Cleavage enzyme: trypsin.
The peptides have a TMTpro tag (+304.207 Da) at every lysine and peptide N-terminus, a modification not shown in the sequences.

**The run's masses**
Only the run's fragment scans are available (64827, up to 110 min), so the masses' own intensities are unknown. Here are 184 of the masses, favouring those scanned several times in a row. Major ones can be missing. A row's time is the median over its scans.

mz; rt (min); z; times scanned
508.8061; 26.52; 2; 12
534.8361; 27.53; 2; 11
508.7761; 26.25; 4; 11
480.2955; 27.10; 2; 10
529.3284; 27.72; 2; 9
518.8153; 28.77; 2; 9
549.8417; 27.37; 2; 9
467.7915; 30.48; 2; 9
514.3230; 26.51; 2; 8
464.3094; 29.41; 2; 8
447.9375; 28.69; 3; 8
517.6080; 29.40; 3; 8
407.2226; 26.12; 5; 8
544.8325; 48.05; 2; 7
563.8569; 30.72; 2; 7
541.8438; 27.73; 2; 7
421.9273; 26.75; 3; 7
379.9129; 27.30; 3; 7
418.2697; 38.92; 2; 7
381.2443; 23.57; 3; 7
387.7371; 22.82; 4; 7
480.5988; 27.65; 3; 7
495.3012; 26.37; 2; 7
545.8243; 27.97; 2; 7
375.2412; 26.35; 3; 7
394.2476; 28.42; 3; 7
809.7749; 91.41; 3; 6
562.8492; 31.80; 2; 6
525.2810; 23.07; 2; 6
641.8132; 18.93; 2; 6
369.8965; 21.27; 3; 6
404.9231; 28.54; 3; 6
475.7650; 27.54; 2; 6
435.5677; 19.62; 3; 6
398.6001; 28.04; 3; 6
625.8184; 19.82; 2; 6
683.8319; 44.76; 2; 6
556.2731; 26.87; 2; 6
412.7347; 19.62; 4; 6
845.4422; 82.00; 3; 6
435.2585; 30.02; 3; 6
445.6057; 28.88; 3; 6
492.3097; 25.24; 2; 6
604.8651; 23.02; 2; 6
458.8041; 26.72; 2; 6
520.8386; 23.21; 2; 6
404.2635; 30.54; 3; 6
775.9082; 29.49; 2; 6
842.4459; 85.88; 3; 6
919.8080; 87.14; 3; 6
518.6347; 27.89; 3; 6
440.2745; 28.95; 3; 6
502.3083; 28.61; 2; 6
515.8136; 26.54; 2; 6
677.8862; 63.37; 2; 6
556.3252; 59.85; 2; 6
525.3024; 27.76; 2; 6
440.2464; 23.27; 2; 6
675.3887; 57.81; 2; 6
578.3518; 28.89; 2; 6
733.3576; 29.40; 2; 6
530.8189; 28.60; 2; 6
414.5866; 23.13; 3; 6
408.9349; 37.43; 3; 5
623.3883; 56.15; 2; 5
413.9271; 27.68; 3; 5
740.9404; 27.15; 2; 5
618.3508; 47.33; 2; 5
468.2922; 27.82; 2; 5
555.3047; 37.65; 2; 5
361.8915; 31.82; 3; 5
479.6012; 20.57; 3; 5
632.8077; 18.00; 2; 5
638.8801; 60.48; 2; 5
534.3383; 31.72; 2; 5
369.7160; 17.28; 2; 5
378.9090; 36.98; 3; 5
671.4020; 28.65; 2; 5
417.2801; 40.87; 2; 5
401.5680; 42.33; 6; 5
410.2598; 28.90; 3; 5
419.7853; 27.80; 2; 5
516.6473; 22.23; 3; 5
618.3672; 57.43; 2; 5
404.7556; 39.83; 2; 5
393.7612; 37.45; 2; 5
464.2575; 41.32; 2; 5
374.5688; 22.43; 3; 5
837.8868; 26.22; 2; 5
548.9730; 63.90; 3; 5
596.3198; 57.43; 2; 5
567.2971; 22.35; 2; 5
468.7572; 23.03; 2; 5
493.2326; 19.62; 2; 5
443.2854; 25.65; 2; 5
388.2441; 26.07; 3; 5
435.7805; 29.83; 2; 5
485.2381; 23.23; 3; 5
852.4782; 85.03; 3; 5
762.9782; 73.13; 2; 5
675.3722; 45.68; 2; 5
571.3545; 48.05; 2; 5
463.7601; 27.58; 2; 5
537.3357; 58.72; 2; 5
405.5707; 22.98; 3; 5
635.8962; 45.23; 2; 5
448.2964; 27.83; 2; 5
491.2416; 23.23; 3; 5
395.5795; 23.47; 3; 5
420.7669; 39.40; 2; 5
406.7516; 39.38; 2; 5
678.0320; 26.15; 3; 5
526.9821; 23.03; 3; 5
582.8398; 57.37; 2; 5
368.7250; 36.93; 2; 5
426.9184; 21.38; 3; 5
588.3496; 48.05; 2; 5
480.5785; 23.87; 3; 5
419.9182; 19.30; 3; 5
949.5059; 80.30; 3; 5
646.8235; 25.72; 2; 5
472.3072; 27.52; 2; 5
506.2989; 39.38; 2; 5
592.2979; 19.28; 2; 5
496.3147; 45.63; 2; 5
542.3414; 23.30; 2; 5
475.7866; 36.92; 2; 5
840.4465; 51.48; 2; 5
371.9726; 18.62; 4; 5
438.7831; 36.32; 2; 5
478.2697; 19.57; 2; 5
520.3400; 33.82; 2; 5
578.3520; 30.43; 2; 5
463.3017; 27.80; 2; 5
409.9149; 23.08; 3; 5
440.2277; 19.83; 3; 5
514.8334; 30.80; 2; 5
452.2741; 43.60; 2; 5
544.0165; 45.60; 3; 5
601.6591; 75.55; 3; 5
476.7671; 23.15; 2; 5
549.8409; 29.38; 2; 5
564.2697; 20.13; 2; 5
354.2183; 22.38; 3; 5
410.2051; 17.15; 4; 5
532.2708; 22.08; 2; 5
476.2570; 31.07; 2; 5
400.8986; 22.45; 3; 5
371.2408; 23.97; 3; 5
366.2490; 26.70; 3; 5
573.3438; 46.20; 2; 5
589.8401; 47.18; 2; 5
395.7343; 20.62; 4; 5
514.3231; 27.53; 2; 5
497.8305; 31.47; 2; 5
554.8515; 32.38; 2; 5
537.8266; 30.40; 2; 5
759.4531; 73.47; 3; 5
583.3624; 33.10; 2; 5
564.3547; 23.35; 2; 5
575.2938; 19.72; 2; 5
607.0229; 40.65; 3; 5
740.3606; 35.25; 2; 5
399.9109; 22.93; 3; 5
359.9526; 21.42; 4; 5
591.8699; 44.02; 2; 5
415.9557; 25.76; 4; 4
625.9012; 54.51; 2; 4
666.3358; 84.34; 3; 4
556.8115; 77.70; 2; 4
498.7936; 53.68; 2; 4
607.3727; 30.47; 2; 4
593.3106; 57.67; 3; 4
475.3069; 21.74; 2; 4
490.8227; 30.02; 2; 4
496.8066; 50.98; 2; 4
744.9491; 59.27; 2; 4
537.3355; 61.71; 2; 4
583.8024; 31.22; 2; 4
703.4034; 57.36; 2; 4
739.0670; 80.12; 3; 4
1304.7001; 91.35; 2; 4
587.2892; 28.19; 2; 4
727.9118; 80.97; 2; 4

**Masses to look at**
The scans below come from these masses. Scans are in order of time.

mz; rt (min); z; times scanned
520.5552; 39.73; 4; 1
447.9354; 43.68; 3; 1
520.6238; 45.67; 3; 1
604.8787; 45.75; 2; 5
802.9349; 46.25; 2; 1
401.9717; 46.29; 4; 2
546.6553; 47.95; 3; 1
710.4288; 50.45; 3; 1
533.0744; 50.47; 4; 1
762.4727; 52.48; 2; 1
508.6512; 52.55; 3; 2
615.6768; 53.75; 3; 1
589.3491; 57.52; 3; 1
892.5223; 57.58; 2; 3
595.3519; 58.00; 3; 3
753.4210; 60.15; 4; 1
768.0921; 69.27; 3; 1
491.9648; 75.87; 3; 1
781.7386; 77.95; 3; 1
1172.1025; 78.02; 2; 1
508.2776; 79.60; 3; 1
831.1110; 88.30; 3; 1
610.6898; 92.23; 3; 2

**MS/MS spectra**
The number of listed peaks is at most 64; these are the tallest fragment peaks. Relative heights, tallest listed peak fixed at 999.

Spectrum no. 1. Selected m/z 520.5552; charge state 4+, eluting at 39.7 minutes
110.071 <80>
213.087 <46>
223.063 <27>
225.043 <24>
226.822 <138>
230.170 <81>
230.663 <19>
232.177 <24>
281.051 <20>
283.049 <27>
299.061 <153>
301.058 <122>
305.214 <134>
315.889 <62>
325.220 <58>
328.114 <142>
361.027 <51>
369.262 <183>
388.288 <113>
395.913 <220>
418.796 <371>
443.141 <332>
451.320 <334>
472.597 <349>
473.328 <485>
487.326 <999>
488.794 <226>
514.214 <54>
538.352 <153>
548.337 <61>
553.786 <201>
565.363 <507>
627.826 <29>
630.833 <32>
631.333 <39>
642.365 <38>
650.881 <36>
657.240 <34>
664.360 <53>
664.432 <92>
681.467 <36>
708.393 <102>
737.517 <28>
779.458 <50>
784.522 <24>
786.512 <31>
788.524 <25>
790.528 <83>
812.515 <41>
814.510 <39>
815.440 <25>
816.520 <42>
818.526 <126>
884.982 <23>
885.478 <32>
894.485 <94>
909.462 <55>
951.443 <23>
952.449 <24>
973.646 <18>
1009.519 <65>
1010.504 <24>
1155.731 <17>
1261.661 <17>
Suggested sequence: KVHPN[+0.9840]DDVNK
Confidence: 99%
Peak labels:
487.326 → b3++
565.363 → y2
418.796 → b2++
472.597 → b7+++
451.320 → y1
443.141 → PN[+0.9840]DD internal
395.913 → b5+++
553.786 → y7++
369.262 → b1++
328.114 → PN[+0.9840]D internal
305.214 → intact tag
708.393 → b7++
894.485 → y5
664.432 → y3
110.071 → immonium H
1009.519 → y6
548.337 → y2-NH3
325.220 → b3+++
779.458 → y4
213.087 → PN[+0.9840] internal
642.365 → b6-NH3++
650.881 → b6++
737.517 → b1
973.646 → b3

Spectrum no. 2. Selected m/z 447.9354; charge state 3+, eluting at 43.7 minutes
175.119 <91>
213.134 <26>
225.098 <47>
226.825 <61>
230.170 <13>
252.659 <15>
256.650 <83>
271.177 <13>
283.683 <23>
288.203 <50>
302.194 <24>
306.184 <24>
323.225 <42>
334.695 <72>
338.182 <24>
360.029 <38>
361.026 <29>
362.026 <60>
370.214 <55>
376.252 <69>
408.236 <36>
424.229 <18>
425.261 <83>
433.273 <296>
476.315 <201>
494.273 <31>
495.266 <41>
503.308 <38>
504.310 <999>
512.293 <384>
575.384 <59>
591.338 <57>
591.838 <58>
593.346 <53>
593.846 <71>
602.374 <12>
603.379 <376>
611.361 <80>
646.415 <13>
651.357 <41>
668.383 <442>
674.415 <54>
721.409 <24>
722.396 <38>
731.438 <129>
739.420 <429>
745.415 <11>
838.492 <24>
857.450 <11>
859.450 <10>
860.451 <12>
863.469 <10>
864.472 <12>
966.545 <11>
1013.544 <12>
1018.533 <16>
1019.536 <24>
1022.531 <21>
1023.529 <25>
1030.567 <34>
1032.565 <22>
Suggested sequence: AGAVAGVSHLR
Confidence: 99%
Peak labels:
504.310 → b3
668.383 → y6
739.420 → y7
512.293 → y4
603.379 → b4
433.273 → b2
476.315 → a3
731.438 → b6
175.119 → y1
256.650 → y4++
425.261 → y3
611.361 → y5
334.695 → y6++
376.252 → b1
575.384 → a4
370.214 → y7++
674.415 → b5
593.346 → y5-H2O
288.203 → y2
225.098 → SH internal
495.266 → y4-NH3
651.357 → y6-NH3
722.396 → y7-NH3
408.236 → y3-NH3
213.134 → y3++
838.492 → y8
306.184 → y5++
338.182 → SHL internal
721.409 → y7-H2O
271.177 → y2-NH3
966.545 → y10

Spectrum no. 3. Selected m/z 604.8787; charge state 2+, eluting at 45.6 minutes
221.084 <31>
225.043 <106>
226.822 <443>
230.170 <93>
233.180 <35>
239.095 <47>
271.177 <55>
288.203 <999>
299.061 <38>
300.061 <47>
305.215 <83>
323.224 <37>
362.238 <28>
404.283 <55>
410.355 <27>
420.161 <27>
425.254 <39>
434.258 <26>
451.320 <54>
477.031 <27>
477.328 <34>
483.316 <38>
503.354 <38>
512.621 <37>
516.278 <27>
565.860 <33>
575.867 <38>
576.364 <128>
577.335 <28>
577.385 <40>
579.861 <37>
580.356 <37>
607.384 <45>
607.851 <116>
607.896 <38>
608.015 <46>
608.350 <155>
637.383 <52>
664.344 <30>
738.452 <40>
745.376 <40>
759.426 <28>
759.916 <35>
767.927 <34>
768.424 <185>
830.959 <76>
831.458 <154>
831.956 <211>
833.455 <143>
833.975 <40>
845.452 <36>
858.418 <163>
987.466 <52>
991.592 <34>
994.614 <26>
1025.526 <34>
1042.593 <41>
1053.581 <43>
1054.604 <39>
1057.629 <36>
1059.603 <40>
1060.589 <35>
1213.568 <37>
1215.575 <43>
Suggested sequence: no confident match

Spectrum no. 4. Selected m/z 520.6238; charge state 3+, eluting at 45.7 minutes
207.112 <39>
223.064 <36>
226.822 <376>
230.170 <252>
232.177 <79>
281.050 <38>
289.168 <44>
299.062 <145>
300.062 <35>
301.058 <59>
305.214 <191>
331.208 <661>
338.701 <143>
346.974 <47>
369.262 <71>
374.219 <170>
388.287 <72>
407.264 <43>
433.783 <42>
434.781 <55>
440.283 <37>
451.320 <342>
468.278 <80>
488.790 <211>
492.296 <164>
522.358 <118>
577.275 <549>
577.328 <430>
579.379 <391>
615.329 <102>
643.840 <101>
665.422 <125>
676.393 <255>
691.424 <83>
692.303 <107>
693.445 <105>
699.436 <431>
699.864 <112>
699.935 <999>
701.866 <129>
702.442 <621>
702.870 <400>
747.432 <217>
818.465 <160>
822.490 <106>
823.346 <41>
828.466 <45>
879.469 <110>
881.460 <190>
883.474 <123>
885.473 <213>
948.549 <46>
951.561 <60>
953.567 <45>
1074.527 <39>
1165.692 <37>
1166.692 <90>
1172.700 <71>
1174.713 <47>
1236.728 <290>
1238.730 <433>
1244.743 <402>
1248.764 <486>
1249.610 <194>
Suggested sequence: KMN[+0.9840]MDGVR
Confidence: 95%
Peak labels:
331.208 → y3
577.275 → y5
305.214 → intact tag
492.296 → b3++
692.303 → y6
615.329 → b5++
643.840 → b6++
369.262 → b1++
434.781 → b2++
823.346 → y7

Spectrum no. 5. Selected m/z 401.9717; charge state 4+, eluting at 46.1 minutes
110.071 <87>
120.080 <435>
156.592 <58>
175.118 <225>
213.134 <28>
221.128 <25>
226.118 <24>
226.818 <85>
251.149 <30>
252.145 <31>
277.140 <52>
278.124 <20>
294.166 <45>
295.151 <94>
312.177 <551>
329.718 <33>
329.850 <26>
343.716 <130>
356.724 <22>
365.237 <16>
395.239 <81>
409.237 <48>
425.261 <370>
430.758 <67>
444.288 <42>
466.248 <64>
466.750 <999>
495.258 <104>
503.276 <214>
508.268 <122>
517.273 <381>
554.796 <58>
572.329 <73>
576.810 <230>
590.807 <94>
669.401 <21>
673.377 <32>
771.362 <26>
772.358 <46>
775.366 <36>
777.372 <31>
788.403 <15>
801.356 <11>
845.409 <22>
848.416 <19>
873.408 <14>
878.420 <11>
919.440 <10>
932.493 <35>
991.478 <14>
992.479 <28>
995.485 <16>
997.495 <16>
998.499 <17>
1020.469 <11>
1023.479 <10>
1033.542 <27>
Suggested sequence: RPQMDTFIHR
Confidence: 99%
Peak labels:
466.750 → b5++
312.177 → y2
120.080 → immonium F
517.273 → b6++
425.261 → y3
175.118 → y1
343.716 → b3++
508.268 → b6-H2O++
590.807 → b7++
295.151 → y2-NH3
110.071 → immonium H
572.329 → y4
156.592 → y2++
409.237 → b4++
294.166 → y2-H2O
932.493 → b5
673.377 → y5
251.149 → IH internal
213.134 → y3++
1033.542 → b6
226.118 → PQ internal
669.401 → b3-NH3
788.403 → y6
919.440 → y7

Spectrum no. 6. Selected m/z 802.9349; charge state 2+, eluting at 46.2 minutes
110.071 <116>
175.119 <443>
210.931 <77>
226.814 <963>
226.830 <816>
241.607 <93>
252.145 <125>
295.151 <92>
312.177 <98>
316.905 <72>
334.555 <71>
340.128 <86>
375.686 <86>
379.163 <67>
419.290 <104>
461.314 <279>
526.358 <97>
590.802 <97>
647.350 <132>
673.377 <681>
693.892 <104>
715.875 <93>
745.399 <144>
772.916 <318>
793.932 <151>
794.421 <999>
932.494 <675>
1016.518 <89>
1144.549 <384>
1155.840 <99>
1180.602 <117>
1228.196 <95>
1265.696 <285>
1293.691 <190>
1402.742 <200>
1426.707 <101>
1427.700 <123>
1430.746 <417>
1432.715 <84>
Same neutral mass as scan 5, at another charge and at about the same time. The peaks in common include scan 5's b5, b7++, y1, y2 and y5.
Suggested sequence: RPQMDTFIHR
Confidence: 98%
Peak labels:
794.421 → p-NH3++
673.377 → y5
932.494 → b5
175.119 → y1
1430.746 → b9
1144.549 → y9
1265.696 → a8
461.314 → b1
1293.691 → b8
793.932 → p-H2O++
647.350 → b8++
1180.602 → b7
110.071 → immonium H
312.177 → y2
590.802 → b7++
715.875 → b9++
295.151 → y2-NH3
1016.518 → b6-NH3

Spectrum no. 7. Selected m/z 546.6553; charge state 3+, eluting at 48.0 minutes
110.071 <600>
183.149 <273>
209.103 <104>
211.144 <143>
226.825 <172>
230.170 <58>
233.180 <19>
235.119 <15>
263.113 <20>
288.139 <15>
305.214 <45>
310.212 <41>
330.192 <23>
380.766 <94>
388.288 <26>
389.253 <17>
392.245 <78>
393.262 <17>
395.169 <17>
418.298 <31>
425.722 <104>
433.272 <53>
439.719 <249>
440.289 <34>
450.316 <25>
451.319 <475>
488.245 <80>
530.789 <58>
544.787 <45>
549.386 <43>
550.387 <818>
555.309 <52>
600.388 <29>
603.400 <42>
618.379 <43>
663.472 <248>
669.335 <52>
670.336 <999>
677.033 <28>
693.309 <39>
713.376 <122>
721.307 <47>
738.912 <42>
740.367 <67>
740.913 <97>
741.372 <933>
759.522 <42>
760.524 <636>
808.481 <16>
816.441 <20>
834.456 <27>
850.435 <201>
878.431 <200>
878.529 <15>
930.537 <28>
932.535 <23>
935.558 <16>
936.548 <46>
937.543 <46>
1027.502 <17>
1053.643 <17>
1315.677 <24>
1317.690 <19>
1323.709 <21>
Suggested sequence: SYDAHPIVK
Confidence: 65%
Also possible: SYDAHPLVK (35%)
These differ only by I and L, which have the same mass.
Peak labels (best match):
670.336 → b3
741.372 → b4
550.387 → y2
760.524 → y4
110.071 → immonium H
451.319 → y1
183.149 → PI-CO internal
439.719 → b5++
663.472 → y3
850.435 → a5
878.431 → b5
211.144 → PI internal
713.376 → a4
209.103 → AH internal
380.766 → y4++
488.245 → b6++
392.245 → b1
555.309 → b2
544.787 → b7++
305.214 → intact tag
310.212 → PIV internal
235.119 → HP internal

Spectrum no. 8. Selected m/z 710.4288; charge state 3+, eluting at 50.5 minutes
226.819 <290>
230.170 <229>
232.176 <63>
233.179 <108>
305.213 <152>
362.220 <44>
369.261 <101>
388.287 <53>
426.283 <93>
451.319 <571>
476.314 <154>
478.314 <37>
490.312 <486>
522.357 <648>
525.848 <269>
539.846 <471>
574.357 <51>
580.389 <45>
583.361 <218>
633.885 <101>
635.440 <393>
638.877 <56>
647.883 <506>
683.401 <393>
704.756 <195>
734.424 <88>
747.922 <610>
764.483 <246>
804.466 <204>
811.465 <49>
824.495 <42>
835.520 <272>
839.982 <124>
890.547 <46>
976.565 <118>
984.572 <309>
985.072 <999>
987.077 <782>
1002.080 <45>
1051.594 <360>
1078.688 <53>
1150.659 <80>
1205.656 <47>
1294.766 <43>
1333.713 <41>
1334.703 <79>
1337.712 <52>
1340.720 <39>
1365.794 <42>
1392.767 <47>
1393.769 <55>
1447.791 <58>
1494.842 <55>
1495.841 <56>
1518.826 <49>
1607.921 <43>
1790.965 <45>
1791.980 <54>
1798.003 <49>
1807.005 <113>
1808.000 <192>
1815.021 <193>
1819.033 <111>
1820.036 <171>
Suggested sequence: KNQVSEAELAK
Confidence: 99%
Peak labels:
522.357 → y2
747.922 → b8++
451.319 → y1
647.883 → b6++
490.312 → b3++
539.846 → b4++
635.440 → y3
683.401 → b7++
1051.594 → y7
835.520 → y5
764.483 → y4
583.361 → b5++
804.466 → b9++
704.756 → p-NH3+++
305.213 → intact tag
839.982 → b10++
369.261 → b1++
426.283 → b2++
1150.659 → y8
638.877 → b6-H2O++
1495.841 → b8 isotope
1494.842 → b8
1393.769 → y10 isotope
1078.688 → b4
574.357 → b5-H2O++
1392.767 → y10
1294.766 → b6
1607.921 → b9
1365.794 → b7

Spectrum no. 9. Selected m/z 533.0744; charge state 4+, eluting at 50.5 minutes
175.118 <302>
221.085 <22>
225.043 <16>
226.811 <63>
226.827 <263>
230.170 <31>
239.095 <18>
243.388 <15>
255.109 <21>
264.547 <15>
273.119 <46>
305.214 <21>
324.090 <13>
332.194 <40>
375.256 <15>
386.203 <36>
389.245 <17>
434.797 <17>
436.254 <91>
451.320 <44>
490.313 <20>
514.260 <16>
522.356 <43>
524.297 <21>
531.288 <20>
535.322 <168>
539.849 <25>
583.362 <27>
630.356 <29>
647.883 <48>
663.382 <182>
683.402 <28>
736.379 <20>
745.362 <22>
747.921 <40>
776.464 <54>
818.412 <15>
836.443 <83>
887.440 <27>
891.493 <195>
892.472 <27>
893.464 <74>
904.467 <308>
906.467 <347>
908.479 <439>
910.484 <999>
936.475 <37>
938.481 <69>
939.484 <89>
The same neutral mass as scan 8, at another charge and at about the same time. Shared peaks include scan 8's b3++, b4++, b5++, b6++, b7++, b8++, y1 and y2.
Suggested sequence: KNQVSEAELAK
Confidence: 90%
Peak labels:
647.883 → b6++
451.320 → y1
522.356 → y2
747.921 → b8++
683.402 → b7++
583.362 → b5++
539.849 → b4++
305.214 → intact tag
490.313 → b3++

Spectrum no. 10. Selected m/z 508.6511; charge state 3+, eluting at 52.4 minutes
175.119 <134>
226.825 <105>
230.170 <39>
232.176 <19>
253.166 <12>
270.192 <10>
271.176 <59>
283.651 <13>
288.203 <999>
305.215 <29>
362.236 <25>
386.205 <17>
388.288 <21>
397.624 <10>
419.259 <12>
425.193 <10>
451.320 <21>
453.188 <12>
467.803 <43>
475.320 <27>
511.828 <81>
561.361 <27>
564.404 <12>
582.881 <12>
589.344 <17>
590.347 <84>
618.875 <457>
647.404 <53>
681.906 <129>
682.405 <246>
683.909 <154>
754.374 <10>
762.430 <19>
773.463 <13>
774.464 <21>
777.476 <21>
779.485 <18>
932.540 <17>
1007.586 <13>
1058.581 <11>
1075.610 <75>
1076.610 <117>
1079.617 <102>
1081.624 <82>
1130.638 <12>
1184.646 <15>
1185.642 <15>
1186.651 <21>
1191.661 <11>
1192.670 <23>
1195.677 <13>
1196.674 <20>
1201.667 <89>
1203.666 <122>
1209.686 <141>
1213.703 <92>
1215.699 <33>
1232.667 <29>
Suggested sequence: GIDKVDIR
Confidence: 99%
Peak labels:
288.203 → y2
618.875 → b6++
175.119 → y1
590.347 → b3
511.828 → b4++
271.176 → y2-NH3
647.404 → DKV internal
467.803 → y5++
305.215 → intact tag
475.320 → b2
561.361 → b5++
362.236 → b1
762.430 → DKVD internal
386.205 → y3-NH3
270.192 → y2-H2O

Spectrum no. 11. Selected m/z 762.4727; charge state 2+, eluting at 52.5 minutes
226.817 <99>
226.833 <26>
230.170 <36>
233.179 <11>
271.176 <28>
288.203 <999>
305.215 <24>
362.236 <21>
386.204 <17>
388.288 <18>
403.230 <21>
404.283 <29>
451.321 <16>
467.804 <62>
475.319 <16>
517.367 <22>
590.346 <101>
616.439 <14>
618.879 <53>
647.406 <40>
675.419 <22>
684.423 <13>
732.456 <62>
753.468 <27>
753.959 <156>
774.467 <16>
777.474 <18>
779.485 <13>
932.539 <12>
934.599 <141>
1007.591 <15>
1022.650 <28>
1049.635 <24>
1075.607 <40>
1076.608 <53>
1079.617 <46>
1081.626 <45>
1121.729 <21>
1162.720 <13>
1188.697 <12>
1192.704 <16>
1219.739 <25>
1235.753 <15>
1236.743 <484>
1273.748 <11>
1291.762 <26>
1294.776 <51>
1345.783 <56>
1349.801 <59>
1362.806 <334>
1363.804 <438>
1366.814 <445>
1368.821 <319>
The same neutral mass as scan 10, in a different charge state and at about the same time. Shared peaks include that scan's b1, b2, b3, b6++, y2 and y5++.
Suggested sequence: GIDKVDIR
Confidence: 99%
Peak labels:
288.203 → y2
1236.743 → b6
753.959 → p-NH3++
934.599 → y5
590.346 → b3
467.804 → y5++
618.879 → b6++
647.406 → DKV internal
271.176 → y2-NH3
1022.650 → b4
753.468 → p-H2O++
305.215 → intact tag
1049.635 → y6
675.419 → b7++
403.230 → y3
1121.729 → b5
362.236 → b1
386.204 → y3-NH3
475.319 → b2
1162.720 → y7

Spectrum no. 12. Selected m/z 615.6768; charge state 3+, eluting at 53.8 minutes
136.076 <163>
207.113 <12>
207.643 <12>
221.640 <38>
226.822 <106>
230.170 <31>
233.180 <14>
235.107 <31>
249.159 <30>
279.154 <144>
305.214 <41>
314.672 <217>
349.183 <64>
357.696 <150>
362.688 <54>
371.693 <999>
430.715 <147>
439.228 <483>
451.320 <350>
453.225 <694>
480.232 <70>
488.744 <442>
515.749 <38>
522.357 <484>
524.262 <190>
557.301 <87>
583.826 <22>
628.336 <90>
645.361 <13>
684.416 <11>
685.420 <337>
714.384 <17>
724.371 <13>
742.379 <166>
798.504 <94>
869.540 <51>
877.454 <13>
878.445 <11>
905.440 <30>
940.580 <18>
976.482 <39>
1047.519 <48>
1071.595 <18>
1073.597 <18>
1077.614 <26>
Suggested sequence: HDANYAALYAK
Confidence: 99%
Peak labels:
371.693 → b4++
453.225 → b5++
522.357 → y2
488.744 → b6++
451.320 → y1
685.420 → y3
314.672 → b3++
524.262 → b7++
742.379 → b4
136.076 → immonium Y
279.154 → b2++
798.504 → y4
628.336 → b3
557.301 → b2
480.232 → b6-NH3++
362.688 → b4-H2O++
869.540 → y5
1047.519 → b7
305.214 → intact tag
976.482 → b6
515.749 → b7-NH3++
221.640 → b1++
235.107 → YA internal
905.440 → b5
940.580 → y6
714.384 → a4
877.454 → a5
724.371 → b4-H2O
207.113 → YA-CO internal

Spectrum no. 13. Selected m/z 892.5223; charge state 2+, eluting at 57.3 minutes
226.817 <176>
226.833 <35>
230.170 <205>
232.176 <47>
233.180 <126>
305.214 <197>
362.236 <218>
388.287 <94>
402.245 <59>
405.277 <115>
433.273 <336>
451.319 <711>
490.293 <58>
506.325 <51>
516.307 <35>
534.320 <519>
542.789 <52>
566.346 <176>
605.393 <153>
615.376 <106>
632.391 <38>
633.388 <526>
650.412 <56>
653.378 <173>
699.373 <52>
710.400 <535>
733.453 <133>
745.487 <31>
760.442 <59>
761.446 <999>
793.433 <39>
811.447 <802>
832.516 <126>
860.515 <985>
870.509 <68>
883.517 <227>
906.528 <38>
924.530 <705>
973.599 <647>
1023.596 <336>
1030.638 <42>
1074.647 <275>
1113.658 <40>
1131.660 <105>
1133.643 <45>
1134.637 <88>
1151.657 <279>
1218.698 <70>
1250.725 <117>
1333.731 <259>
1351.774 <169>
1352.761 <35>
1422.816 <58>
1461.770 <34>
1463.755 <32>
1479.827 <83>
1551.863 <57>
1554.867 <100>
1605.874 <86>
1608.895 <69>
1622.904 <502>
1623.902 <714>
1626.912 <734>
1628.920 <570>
Suggested sequence: GATVQVITGSDK
Confidence: 99%
Peak labels:
761.446 → b5
860.515 → b6
811.447 → y5
451.319 → y1
924.530 → y6
973.599 → b7
710.400 → y4
633.388 → b4
534.320 → b3
433.273 → b2
1023.596 → y7
1151.657 → y8
1074.647 → b8
1333.731 → b11
883.517 → p-H2O++
362.236 → b1
305.214 → intact tag
566.346 → y2
653.378 → y3
1351.774 → y10
605.393 → a4
733.453 → a5
832.516 → a6
1250.725 → y9
405.277 → a2
615.376 → b4-H2O
1131.660 → b9
1134.637 → y8-NH3
1218.698 → b10
1422.816 → y11
506.325 → a3
1133.643 → y8-H2O
1113.658 → b9-H2O
793.433 → y5-H2O
906.528 → y6-H2O
516.307 → b3-H2O

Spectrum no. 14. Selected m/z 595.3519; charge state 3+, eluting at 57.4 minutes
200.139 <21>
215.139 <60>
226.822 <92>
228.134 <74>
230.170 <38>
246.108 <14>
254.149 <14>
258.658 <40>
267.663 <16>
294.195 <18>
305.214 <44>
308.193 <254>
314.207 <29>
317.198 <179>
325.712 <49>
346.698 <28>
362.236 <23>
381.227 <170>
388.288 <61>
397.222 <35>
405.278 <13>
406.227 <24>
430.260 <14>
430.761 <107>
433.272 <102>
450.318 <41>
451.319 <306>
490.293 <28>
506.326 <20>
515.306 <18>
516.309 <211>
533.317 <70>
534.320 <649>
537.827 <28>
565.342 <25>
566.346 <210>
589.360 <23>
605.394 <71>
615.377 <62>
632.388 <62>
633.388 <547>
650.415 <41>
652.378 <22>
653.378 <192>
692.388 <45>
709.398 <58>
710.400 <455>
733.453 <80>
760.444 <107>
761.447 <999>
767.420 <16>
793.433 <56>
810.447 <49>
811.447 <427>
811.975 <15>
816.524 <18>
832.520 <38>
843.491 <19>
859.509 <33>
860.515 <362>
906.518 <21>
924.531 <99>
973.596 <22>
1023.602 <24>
The same neutral mass as scan 13, in a different charge state and at about the same time. Recurring here: scan 13's b7, y1, y2, y3, y4, y5, y6 and y7.
Suggested sequence: GATVQVITGSDK
Confidence: 99%
Peak labels:
761.447 → b5
534.320 → b3
633.388 → b4
710.400 → y4
811.447 → y5
860.515 → b6
451.319 → y1
516.309 → b3-H2O
566.346 → y2
653.378 → y3
433.272 → b2
924.531 → y6
733.453 → a5
228.134 → VQ internal
605.394 → a4
615.377 → b4-H2O
215.139 → IT internal
793.433 → y5-H2O
692.388 → y4-H2O
305.214 → intact tag
832.520 → a6
397.222 → y5-H2O++
314.207 → VIT internal
346.698 → y4-H2O++
406.227 → y5++
1023.602 → y7
362.236 → b1
973.596 → b7
906.518 → y6-H2O
200.139 → VQ-CO internal
506.326 → a3
843.491 → b6-NH3
246.108 → TGS internal
405.278 → a2

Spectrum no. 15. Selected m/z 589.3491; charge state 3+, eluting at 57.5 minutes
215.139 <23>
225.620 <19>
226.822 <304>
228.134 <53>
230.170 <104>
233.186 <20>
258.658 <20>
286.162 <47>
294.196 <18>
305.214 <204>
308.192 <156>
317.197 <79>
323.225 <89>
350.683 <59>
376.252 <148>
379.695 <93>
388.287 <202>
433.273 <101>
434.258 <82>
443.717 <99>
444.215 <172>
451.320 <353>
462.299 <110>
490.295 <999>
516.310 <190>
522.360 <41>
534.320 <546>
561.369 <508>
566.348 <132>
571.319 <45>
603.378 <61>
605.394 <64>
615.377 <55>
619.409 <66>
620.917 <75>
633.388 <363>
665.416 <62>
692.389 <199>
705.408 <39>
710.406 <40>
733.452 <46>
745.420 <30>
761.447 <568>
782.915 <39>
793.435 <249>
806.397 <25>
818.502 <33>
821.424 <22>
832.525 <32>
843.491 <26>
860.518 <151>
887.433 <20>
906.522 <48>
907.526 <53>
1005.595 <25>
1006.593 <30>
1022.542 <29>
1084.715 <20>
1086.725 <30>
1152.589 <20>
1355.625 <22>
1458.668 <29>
Compared with scan 13, the neutral mass is about 18.00 Da lighter. The peaks in common include scan 13's b2, b3, b4, b5, b6, y1, y2 and y4. Moved by the same mass: that scan's y5 to 793.435, y6 to 906.522, y7 to 1005.595.
Suggested sequence: GATVQVIT[-18.0106]GSDK
Confidence: 55%
Also possible: GATVQVITGS[-18.0106]DK (35%)
Localization is not certain.
Peak labels (best match):
761.447 → b5
534.320 → b3
633.388 → b4
451.320 → y1
793.435 → y5
305.214 → intact tag
692.389 → y4-H2O
516.310 → b3-H2O
860.518 → b6
566.348 → y2
433.273 → b2
605.394 → a4
615.377 → b4-H2O
907.526 → y6 isotope
228.134 → VQ internal
906.522 → y6
733.452 → a5
710.406 → y4
832.525 → a6
1006.593 → y7 isotope
843.491 → b6-NH3
1005.595 → y7

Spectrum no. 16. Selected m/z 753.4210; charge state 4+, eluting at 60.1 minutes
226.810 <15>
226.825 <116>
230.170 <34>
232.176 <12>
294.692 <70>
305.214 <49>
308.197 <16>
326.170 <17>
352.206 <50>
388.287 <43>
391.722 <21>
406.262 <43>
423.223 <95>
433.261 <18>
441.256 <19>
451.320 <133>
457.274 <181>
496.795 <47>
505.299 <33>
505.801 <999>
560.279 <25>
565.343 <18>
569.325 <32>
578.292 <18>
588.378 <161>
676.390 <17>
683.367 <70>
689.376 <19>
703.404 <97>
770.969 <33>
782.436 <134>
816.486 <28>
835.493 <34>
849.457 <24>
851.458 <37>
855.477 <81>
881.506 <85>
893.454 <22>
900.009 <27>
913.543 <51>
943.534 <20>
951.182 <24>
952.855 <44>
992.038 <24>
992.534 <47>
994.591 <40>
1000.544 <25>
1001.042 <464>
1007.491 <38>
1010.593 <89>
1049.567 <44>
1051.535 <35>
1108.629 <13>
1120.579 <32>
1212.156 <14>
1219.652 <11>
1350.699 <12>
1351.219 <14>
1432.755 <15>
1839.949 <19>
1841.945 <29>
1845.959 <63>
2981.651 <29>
Suggested sequence: TYGGVVLNKEESDPPIDHK
Confidence: 99%
Peak labels:
505.801 → y6++
1001.042 → b13++
457.274 → y5++
588.378 → y2
782.436 → b5
451.320 → y1
703.404 → y3
423.223 → DPPI internal
1010.593 → y6
881.506 → b6
294.692 → y2++
683.367 → b4
913.543 → y5
352.206 → y3++
305.214 → intact tag
496.795 → y6-H2O++
992.534 → b13-NH3++
1049.567 → b14++
406.262 → b1
994.591 → b7
835.493 → b10++
770.969 → b9++
569.325 → b2
816.486 → y4
900.009 → b11++
560.279 → PPIDH internal
992.038 → b13-H2O++
943.534 → b12++
676.390 → NKE internal
326.170 → PID internal
308.197 → PPI internal
1212.156 → b17++
1108.629 → b8

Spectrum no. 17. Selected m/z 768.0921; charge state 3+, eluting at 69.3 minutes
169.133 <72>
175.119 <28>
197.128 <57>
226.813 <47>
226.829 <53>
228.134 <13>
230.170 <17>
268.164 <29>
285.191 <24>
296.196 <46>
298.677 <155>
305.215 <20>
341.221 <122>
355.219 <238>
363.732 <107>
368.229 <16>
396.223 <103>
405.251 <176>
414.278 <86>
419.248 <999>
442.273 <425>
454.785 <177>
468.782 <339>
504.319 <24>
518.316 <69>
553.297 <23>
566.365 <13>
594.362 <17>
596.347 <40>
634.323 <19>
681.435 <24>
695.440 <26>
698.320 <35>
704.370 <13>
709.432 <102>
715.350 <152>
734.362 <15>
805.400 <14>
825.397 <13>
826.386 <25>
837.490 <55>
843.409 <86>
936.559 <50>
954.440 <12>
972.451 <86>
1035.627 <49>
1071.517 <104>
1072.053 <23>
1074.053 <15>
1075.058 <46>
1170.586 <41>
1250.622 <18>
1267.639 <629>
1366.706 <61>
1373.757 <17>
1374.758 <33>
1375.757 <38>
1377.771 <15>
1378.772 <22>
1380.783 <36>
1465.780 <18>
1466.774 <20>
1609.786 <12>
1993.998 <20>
Suggested sequence: HPGLQVVPVVEQPEAGWR
Confidence: 99%
Peak labels:
419.248 → b5++
1267.639 → y11
442.273 → b1
468.782 → b6++
355.219 → b4++
298.677 → b3++
715.350 → y6
1071.517 → y9
396.223 → PGLQ internal
709.432 → b4
972.451 → y8
843.409 → y7
414.278 → a1
169.133 → VP-CO internal
518.316 → b7++
1366.706 → y12
197.128 → VP internal
837.490 → b5
936.559 → b6
1035.627 → b7
296.196 → VVP internal
1170.586 → y10
596.347 → b3
698.320 → y6-NH3
268.164 → PGL internal
175.119 → y1
826.386 → y7-NH3
681.435 → a4
553.297 → PVVEQ internal
1466.774 → y13 isotope
305.215 → intact tag
634.323 → y11++
1250.622 → y11-NH3
1465.780 → y13
594.362 → PGLQVV internal
825.397 → y7-H2O
228.134 → QV internal
954.440 → y8-H2O

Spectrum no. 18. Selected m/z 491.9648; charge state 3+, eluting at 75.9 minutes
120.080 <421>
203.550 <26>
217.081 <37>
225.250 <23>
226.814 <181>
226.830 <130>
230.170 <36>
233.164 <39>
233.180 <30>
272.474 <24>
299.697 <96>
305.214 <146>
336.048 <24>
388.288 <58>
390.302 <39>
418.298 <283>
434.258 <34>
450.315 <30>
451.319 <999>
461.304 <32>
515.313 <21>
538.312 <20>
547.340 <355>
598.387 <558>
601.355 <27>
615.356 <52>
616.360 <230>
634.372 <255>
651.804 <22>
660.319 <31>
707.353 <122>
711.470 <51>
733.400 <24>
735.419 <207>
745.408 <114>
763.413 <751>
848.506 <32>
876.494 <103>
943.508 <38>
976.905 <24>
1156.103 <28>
Suggested sequence: LESELFK
Confidence: 50%
Also possible: IESELFK (50%)
These differ only by I and L, which have the same mass.
Peak labels (best match):
451.319 → y1
763.413 → b4
598.387 → y2
120.080 → immonium F
547.340 → b2
418.298 → b1
634.372 → b3
616.360 → b3-H2O
735.419 → a4
305.214 → intact tag
745.408 → b4-H2O
876.494 → b5
299.697 → y2++
711.470 → y3
390.302 → a1
217.081 → ES internal
848.506 → a5

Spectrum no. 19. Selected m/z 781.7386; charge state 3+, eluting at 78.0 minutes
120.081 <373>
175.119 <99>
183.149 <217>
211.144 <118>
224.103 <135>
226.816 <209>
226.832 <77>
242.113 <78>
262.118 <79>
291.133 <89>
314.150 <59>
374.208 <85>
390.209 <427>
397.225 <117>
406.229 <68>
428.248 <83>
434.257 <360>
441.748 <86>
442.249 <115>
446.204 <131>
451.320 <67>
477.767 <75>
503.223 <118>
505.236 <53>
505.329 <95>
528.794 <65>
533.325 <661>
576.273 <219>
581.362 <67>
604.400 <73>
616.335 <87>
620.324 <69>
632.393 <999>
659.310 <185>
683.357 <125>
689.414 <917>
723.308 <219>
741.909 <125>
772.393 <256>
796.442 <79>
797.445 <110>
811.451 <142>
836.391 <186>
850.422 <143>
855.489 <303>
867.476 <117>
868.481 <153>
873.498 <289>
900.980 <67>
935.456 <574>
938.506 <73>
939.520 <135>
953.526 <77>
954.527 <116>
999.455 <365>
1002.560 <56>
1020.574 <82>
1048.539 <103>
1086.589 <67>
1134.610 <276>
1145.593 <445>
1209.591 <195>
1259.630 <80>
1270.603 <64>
Suggested sequence: EVVGPSFNPIYIM[+15.9949]ADSGAR
Confidence: 99%
Peak labels:
632.393 → b3
689.414 → b4
533.325 → b2
935.456 → y9-CH4SO
1145.593 → y11-CH4SO
390.209 → y4
120.081 → immonium F
999.455 → y9
434.257 → b1
855.489 → b6-H2O
873.498 → b6
1134.610 → b8
772.393 → y8-CH4SO
723.308 → y7
576.273 → y6
183.149 → PI-CO internal
1209.591 → y11
836.391 → y8
659.310 → y7-CH4SO
224.103 → GPS-H2O internal
446.204 → PSFN internal
211.144 → PI internal
1048.539 → y10-CH4SO
175.119 → y1
505.329 → a2
374.208 → PIY internal
1020.574 → b7
1259.630 → y12-CH4SO
262.118 → FN internal
242.113 → GPS internal
604.400 → a3
1002.560 → b7-H2O
505.236 → y5
Another precursor seems to contribute: LYTEAATSDFAALAQTAHR/3 at m/z 781.07, with b2 581.362, y6 683.357, y7 796.442, b4 811.451, y8 867.476, b6 953.526

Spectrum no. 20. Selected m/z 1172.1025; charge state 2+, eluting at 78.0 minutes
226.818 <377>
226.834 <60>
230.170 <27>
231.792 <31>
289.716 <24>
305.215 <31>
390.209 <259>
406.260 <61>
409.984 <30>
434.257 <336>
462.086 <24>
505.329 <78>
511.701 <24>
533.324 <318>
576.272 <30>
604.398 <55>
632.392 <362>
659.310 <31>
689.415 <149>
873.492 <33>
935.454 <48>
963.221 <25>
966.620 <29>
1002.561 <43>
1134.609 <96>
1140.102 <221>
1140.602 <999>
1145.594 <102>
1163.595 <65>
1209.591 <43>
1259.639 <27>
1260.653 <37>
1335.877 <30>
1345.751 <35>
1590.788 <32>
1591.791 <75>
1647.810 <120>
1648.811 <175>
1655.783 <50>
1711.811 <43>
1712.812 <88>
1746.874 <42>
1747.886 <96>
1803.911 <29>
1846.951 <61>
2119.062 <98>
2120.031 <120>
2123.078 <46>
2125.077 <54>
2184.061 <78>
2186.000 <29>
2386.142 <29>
The same neutral mass as scan 19, in a different charge state and at about the same time. The peaks in common include scan 19's b2, b3, b4, b6, b8, y4, y6 and y11.
Suggested sequence: EVVGPSFNPIYIM[+15.9949]ADSGAR
Confidence: 90%
Peak labels:
632.392 → b3
434.257 → b1
533.324 → b2
390.209 → y4
1140.102 → p-CH4SO++
1648.811 → y16-CH4SO isotope
689.415 → b4
1647.810 → y16-CH4SO
1145.594 → y11-CH4SO
1134.609 → b8
1712.812 → y16 isotope
505.329 → a2
1163.595 → p-NH3++
406.260 → a1
604.398 → a3
935.454 → y9-CH4SO
1711.811 → y16
1002.561 → b7-H2O
1209.591 → y11
1746.874 → y17-CH4SO
1260.653 → y12-CH4SO isotope
873.492 → b6
1590.788 → y15-CH4SO
659.310 → y7-CH4SO
305.215 → intact tag
576.272 → y6
1259.639 → y12-CH4SO

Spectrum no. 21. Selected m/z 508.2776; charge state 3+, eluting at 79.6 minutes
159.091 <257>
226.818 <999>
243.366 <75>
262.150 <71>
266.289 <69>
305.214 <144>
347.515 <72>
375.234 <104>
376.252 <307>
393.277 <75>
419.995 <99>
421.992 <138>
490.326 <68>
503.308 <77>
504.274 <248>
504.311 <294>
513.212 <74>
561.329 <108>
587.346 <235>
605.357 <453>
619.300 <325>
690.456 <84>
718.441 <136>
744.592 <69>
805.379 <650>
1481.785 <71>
Suggested sequence: AQTLWDELSR
Confidence: 99%
Peak labels:
805.379 → y6
605.357 → b3
619.300 → y5
376.252 → b1
504.311 → b2
159.091 → immonium W
504.274 → y4
587.346 → b3-H2O
305.214 → intact tag
718.441 → b4
375.234 → y3
262.150 → y2

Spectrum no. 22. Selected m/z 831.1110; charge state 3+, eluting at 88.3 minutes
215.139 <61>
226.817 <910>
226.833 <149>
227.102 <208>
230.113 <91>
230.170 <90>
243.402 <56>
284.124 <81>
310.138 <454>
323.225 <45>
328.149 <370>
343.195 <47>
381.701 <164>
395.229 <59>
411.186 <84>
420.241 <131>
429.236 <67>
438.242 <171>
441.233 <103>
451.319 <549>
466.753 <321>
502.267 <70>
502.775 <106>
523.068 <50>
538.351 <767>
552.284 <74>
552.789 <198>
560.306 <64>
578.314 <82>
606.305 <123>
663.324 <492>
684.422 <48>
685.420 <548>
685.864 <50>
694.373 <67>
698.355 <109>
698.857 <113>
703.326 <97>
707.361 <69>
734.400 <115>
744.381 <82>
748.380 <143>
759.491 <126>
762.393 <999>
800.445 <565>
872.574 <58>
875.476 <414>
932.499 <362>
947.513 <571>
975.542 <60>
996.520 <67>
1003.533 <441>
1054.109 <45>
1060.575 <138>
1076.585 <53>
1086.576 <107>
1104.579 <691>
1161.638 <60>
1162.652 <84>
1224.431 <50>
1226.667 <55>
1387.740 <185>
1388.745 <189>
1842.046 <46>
Suggested sequence: DGEGVLGATPETLFDFSK
Confidence: 99%
Peak labels:
762.393 → b5
538.351 → y2
1104.579 → b9
947.513 → y5
800.445 → y4
451.319 → y1
685.420 → y3
663.324 → b4
310.138 → TPE-H2O internal
1003.533 → b8
875.476 → b6
328.149 → TPE internal
932.499 → b7
227.102 → PE internal
1388.745 → y9 isotope
1387.740 → y9
420.241 → b1
606.305 → b3
734.400 → a5
1086.576 → b9-H2O
441.233 → PETL internal
703.326 → PETLFD internal
230.113 → GAT internal
578.314 → a3
744.381 → b5-H2O
694.373 → y9++
215.139 → TL internal
975.542 → a8
1161.638 → y7
1076.585 → a9
685.864 → y9-NH3++
343.195 → LGAT internal

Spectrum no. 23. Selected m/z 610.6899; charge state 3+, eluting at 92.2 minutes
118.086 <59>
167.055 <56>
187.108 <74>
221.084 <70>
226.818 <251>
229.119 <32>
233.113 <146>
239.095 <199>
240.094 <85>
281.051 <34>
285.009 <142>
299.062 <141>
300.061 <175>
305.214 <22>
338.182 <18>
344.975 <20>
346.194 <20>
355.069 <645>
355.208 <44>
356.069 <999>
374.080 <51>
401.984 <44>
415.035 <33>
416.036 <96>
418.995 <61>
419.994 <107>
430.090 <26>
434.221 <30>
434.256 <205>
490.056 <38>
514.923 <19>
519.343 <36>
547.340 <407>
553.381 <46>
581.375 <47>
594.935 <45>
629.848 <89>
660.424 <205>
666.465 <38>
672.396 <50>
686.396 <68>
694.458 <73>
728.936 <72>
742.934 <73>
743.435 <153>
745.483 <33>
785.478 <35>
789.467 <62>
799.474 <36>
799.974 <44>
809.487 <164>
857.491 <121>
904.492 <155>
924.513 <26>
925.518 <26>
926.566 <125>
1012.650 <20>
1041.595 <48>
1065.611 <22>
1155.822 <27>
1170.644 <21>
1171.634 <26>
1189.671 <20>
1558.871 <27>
Suggested sequence: ELLEDPTRLLLDV
Confidence: 99%
Peak labels:
547.340 → b2
434.256 → b1
660.424 → b3
904.492 → b5
233.113 → y2
926.566 → y8
629.848 → b8++
694.458 → PTRLLL internal
742.934 → b10++
686.396 → b9++
789.467 → b4
118.086 → y1
1041.595 → y9
581.375 → PTRLL internal
355.208 → PTR internal
799.974 → b11++ isotope
799.474 → b11++
519.343 → a2
305.214 → intact tag
1170.644 → y10
346.194 → y3

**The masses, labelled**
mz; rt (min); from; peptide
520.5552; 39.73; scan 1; KVHPN[+0.9840]DDVNK
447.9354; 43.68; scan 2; AGAVAGVSHLR
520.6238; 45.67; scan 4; KMN[+0.9840]MDGVR
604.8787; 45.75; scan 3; unknown
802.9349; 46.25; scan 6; RPQMDTFIHR
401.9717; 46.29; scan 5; RPQMDTFIHR
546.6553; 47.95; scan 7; SYDAHPIVK (I or L uncertain)
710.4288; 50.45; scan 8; KNQVSEAELAK
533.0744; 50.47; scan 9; KNQVSEAELAK
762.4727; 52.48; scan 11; GIDKVDIR
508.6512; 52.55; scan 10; GIDKVDIR
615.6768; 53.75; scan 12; HDANYAALYAK
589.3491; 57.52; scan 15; GATVQVIT[-18.0106]GSDK (site uncertain)
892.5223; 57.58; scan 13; GATVQVITGSDK
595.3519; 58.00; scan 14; GATVQVITGSDK
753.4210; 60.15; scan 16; TYGGVVLNKEESDPPIDHK
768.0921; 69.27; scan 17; HPGLQVVPVVEQPEAGWR
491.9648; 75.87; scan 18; LESELFK (I or L uncertain)
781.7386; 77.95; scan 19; EVVGPSFNPIYIM[+15.9949]ADSGAR
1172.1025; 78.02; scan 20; EVVGPSFNPIYIM[+15.9949]ADSGAR
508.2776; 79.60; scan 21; AQTLWDELSR
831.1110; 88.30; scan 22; DGEGVLGATPETLFDFSK
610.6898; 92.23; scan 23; ELLEDPTRLLLDV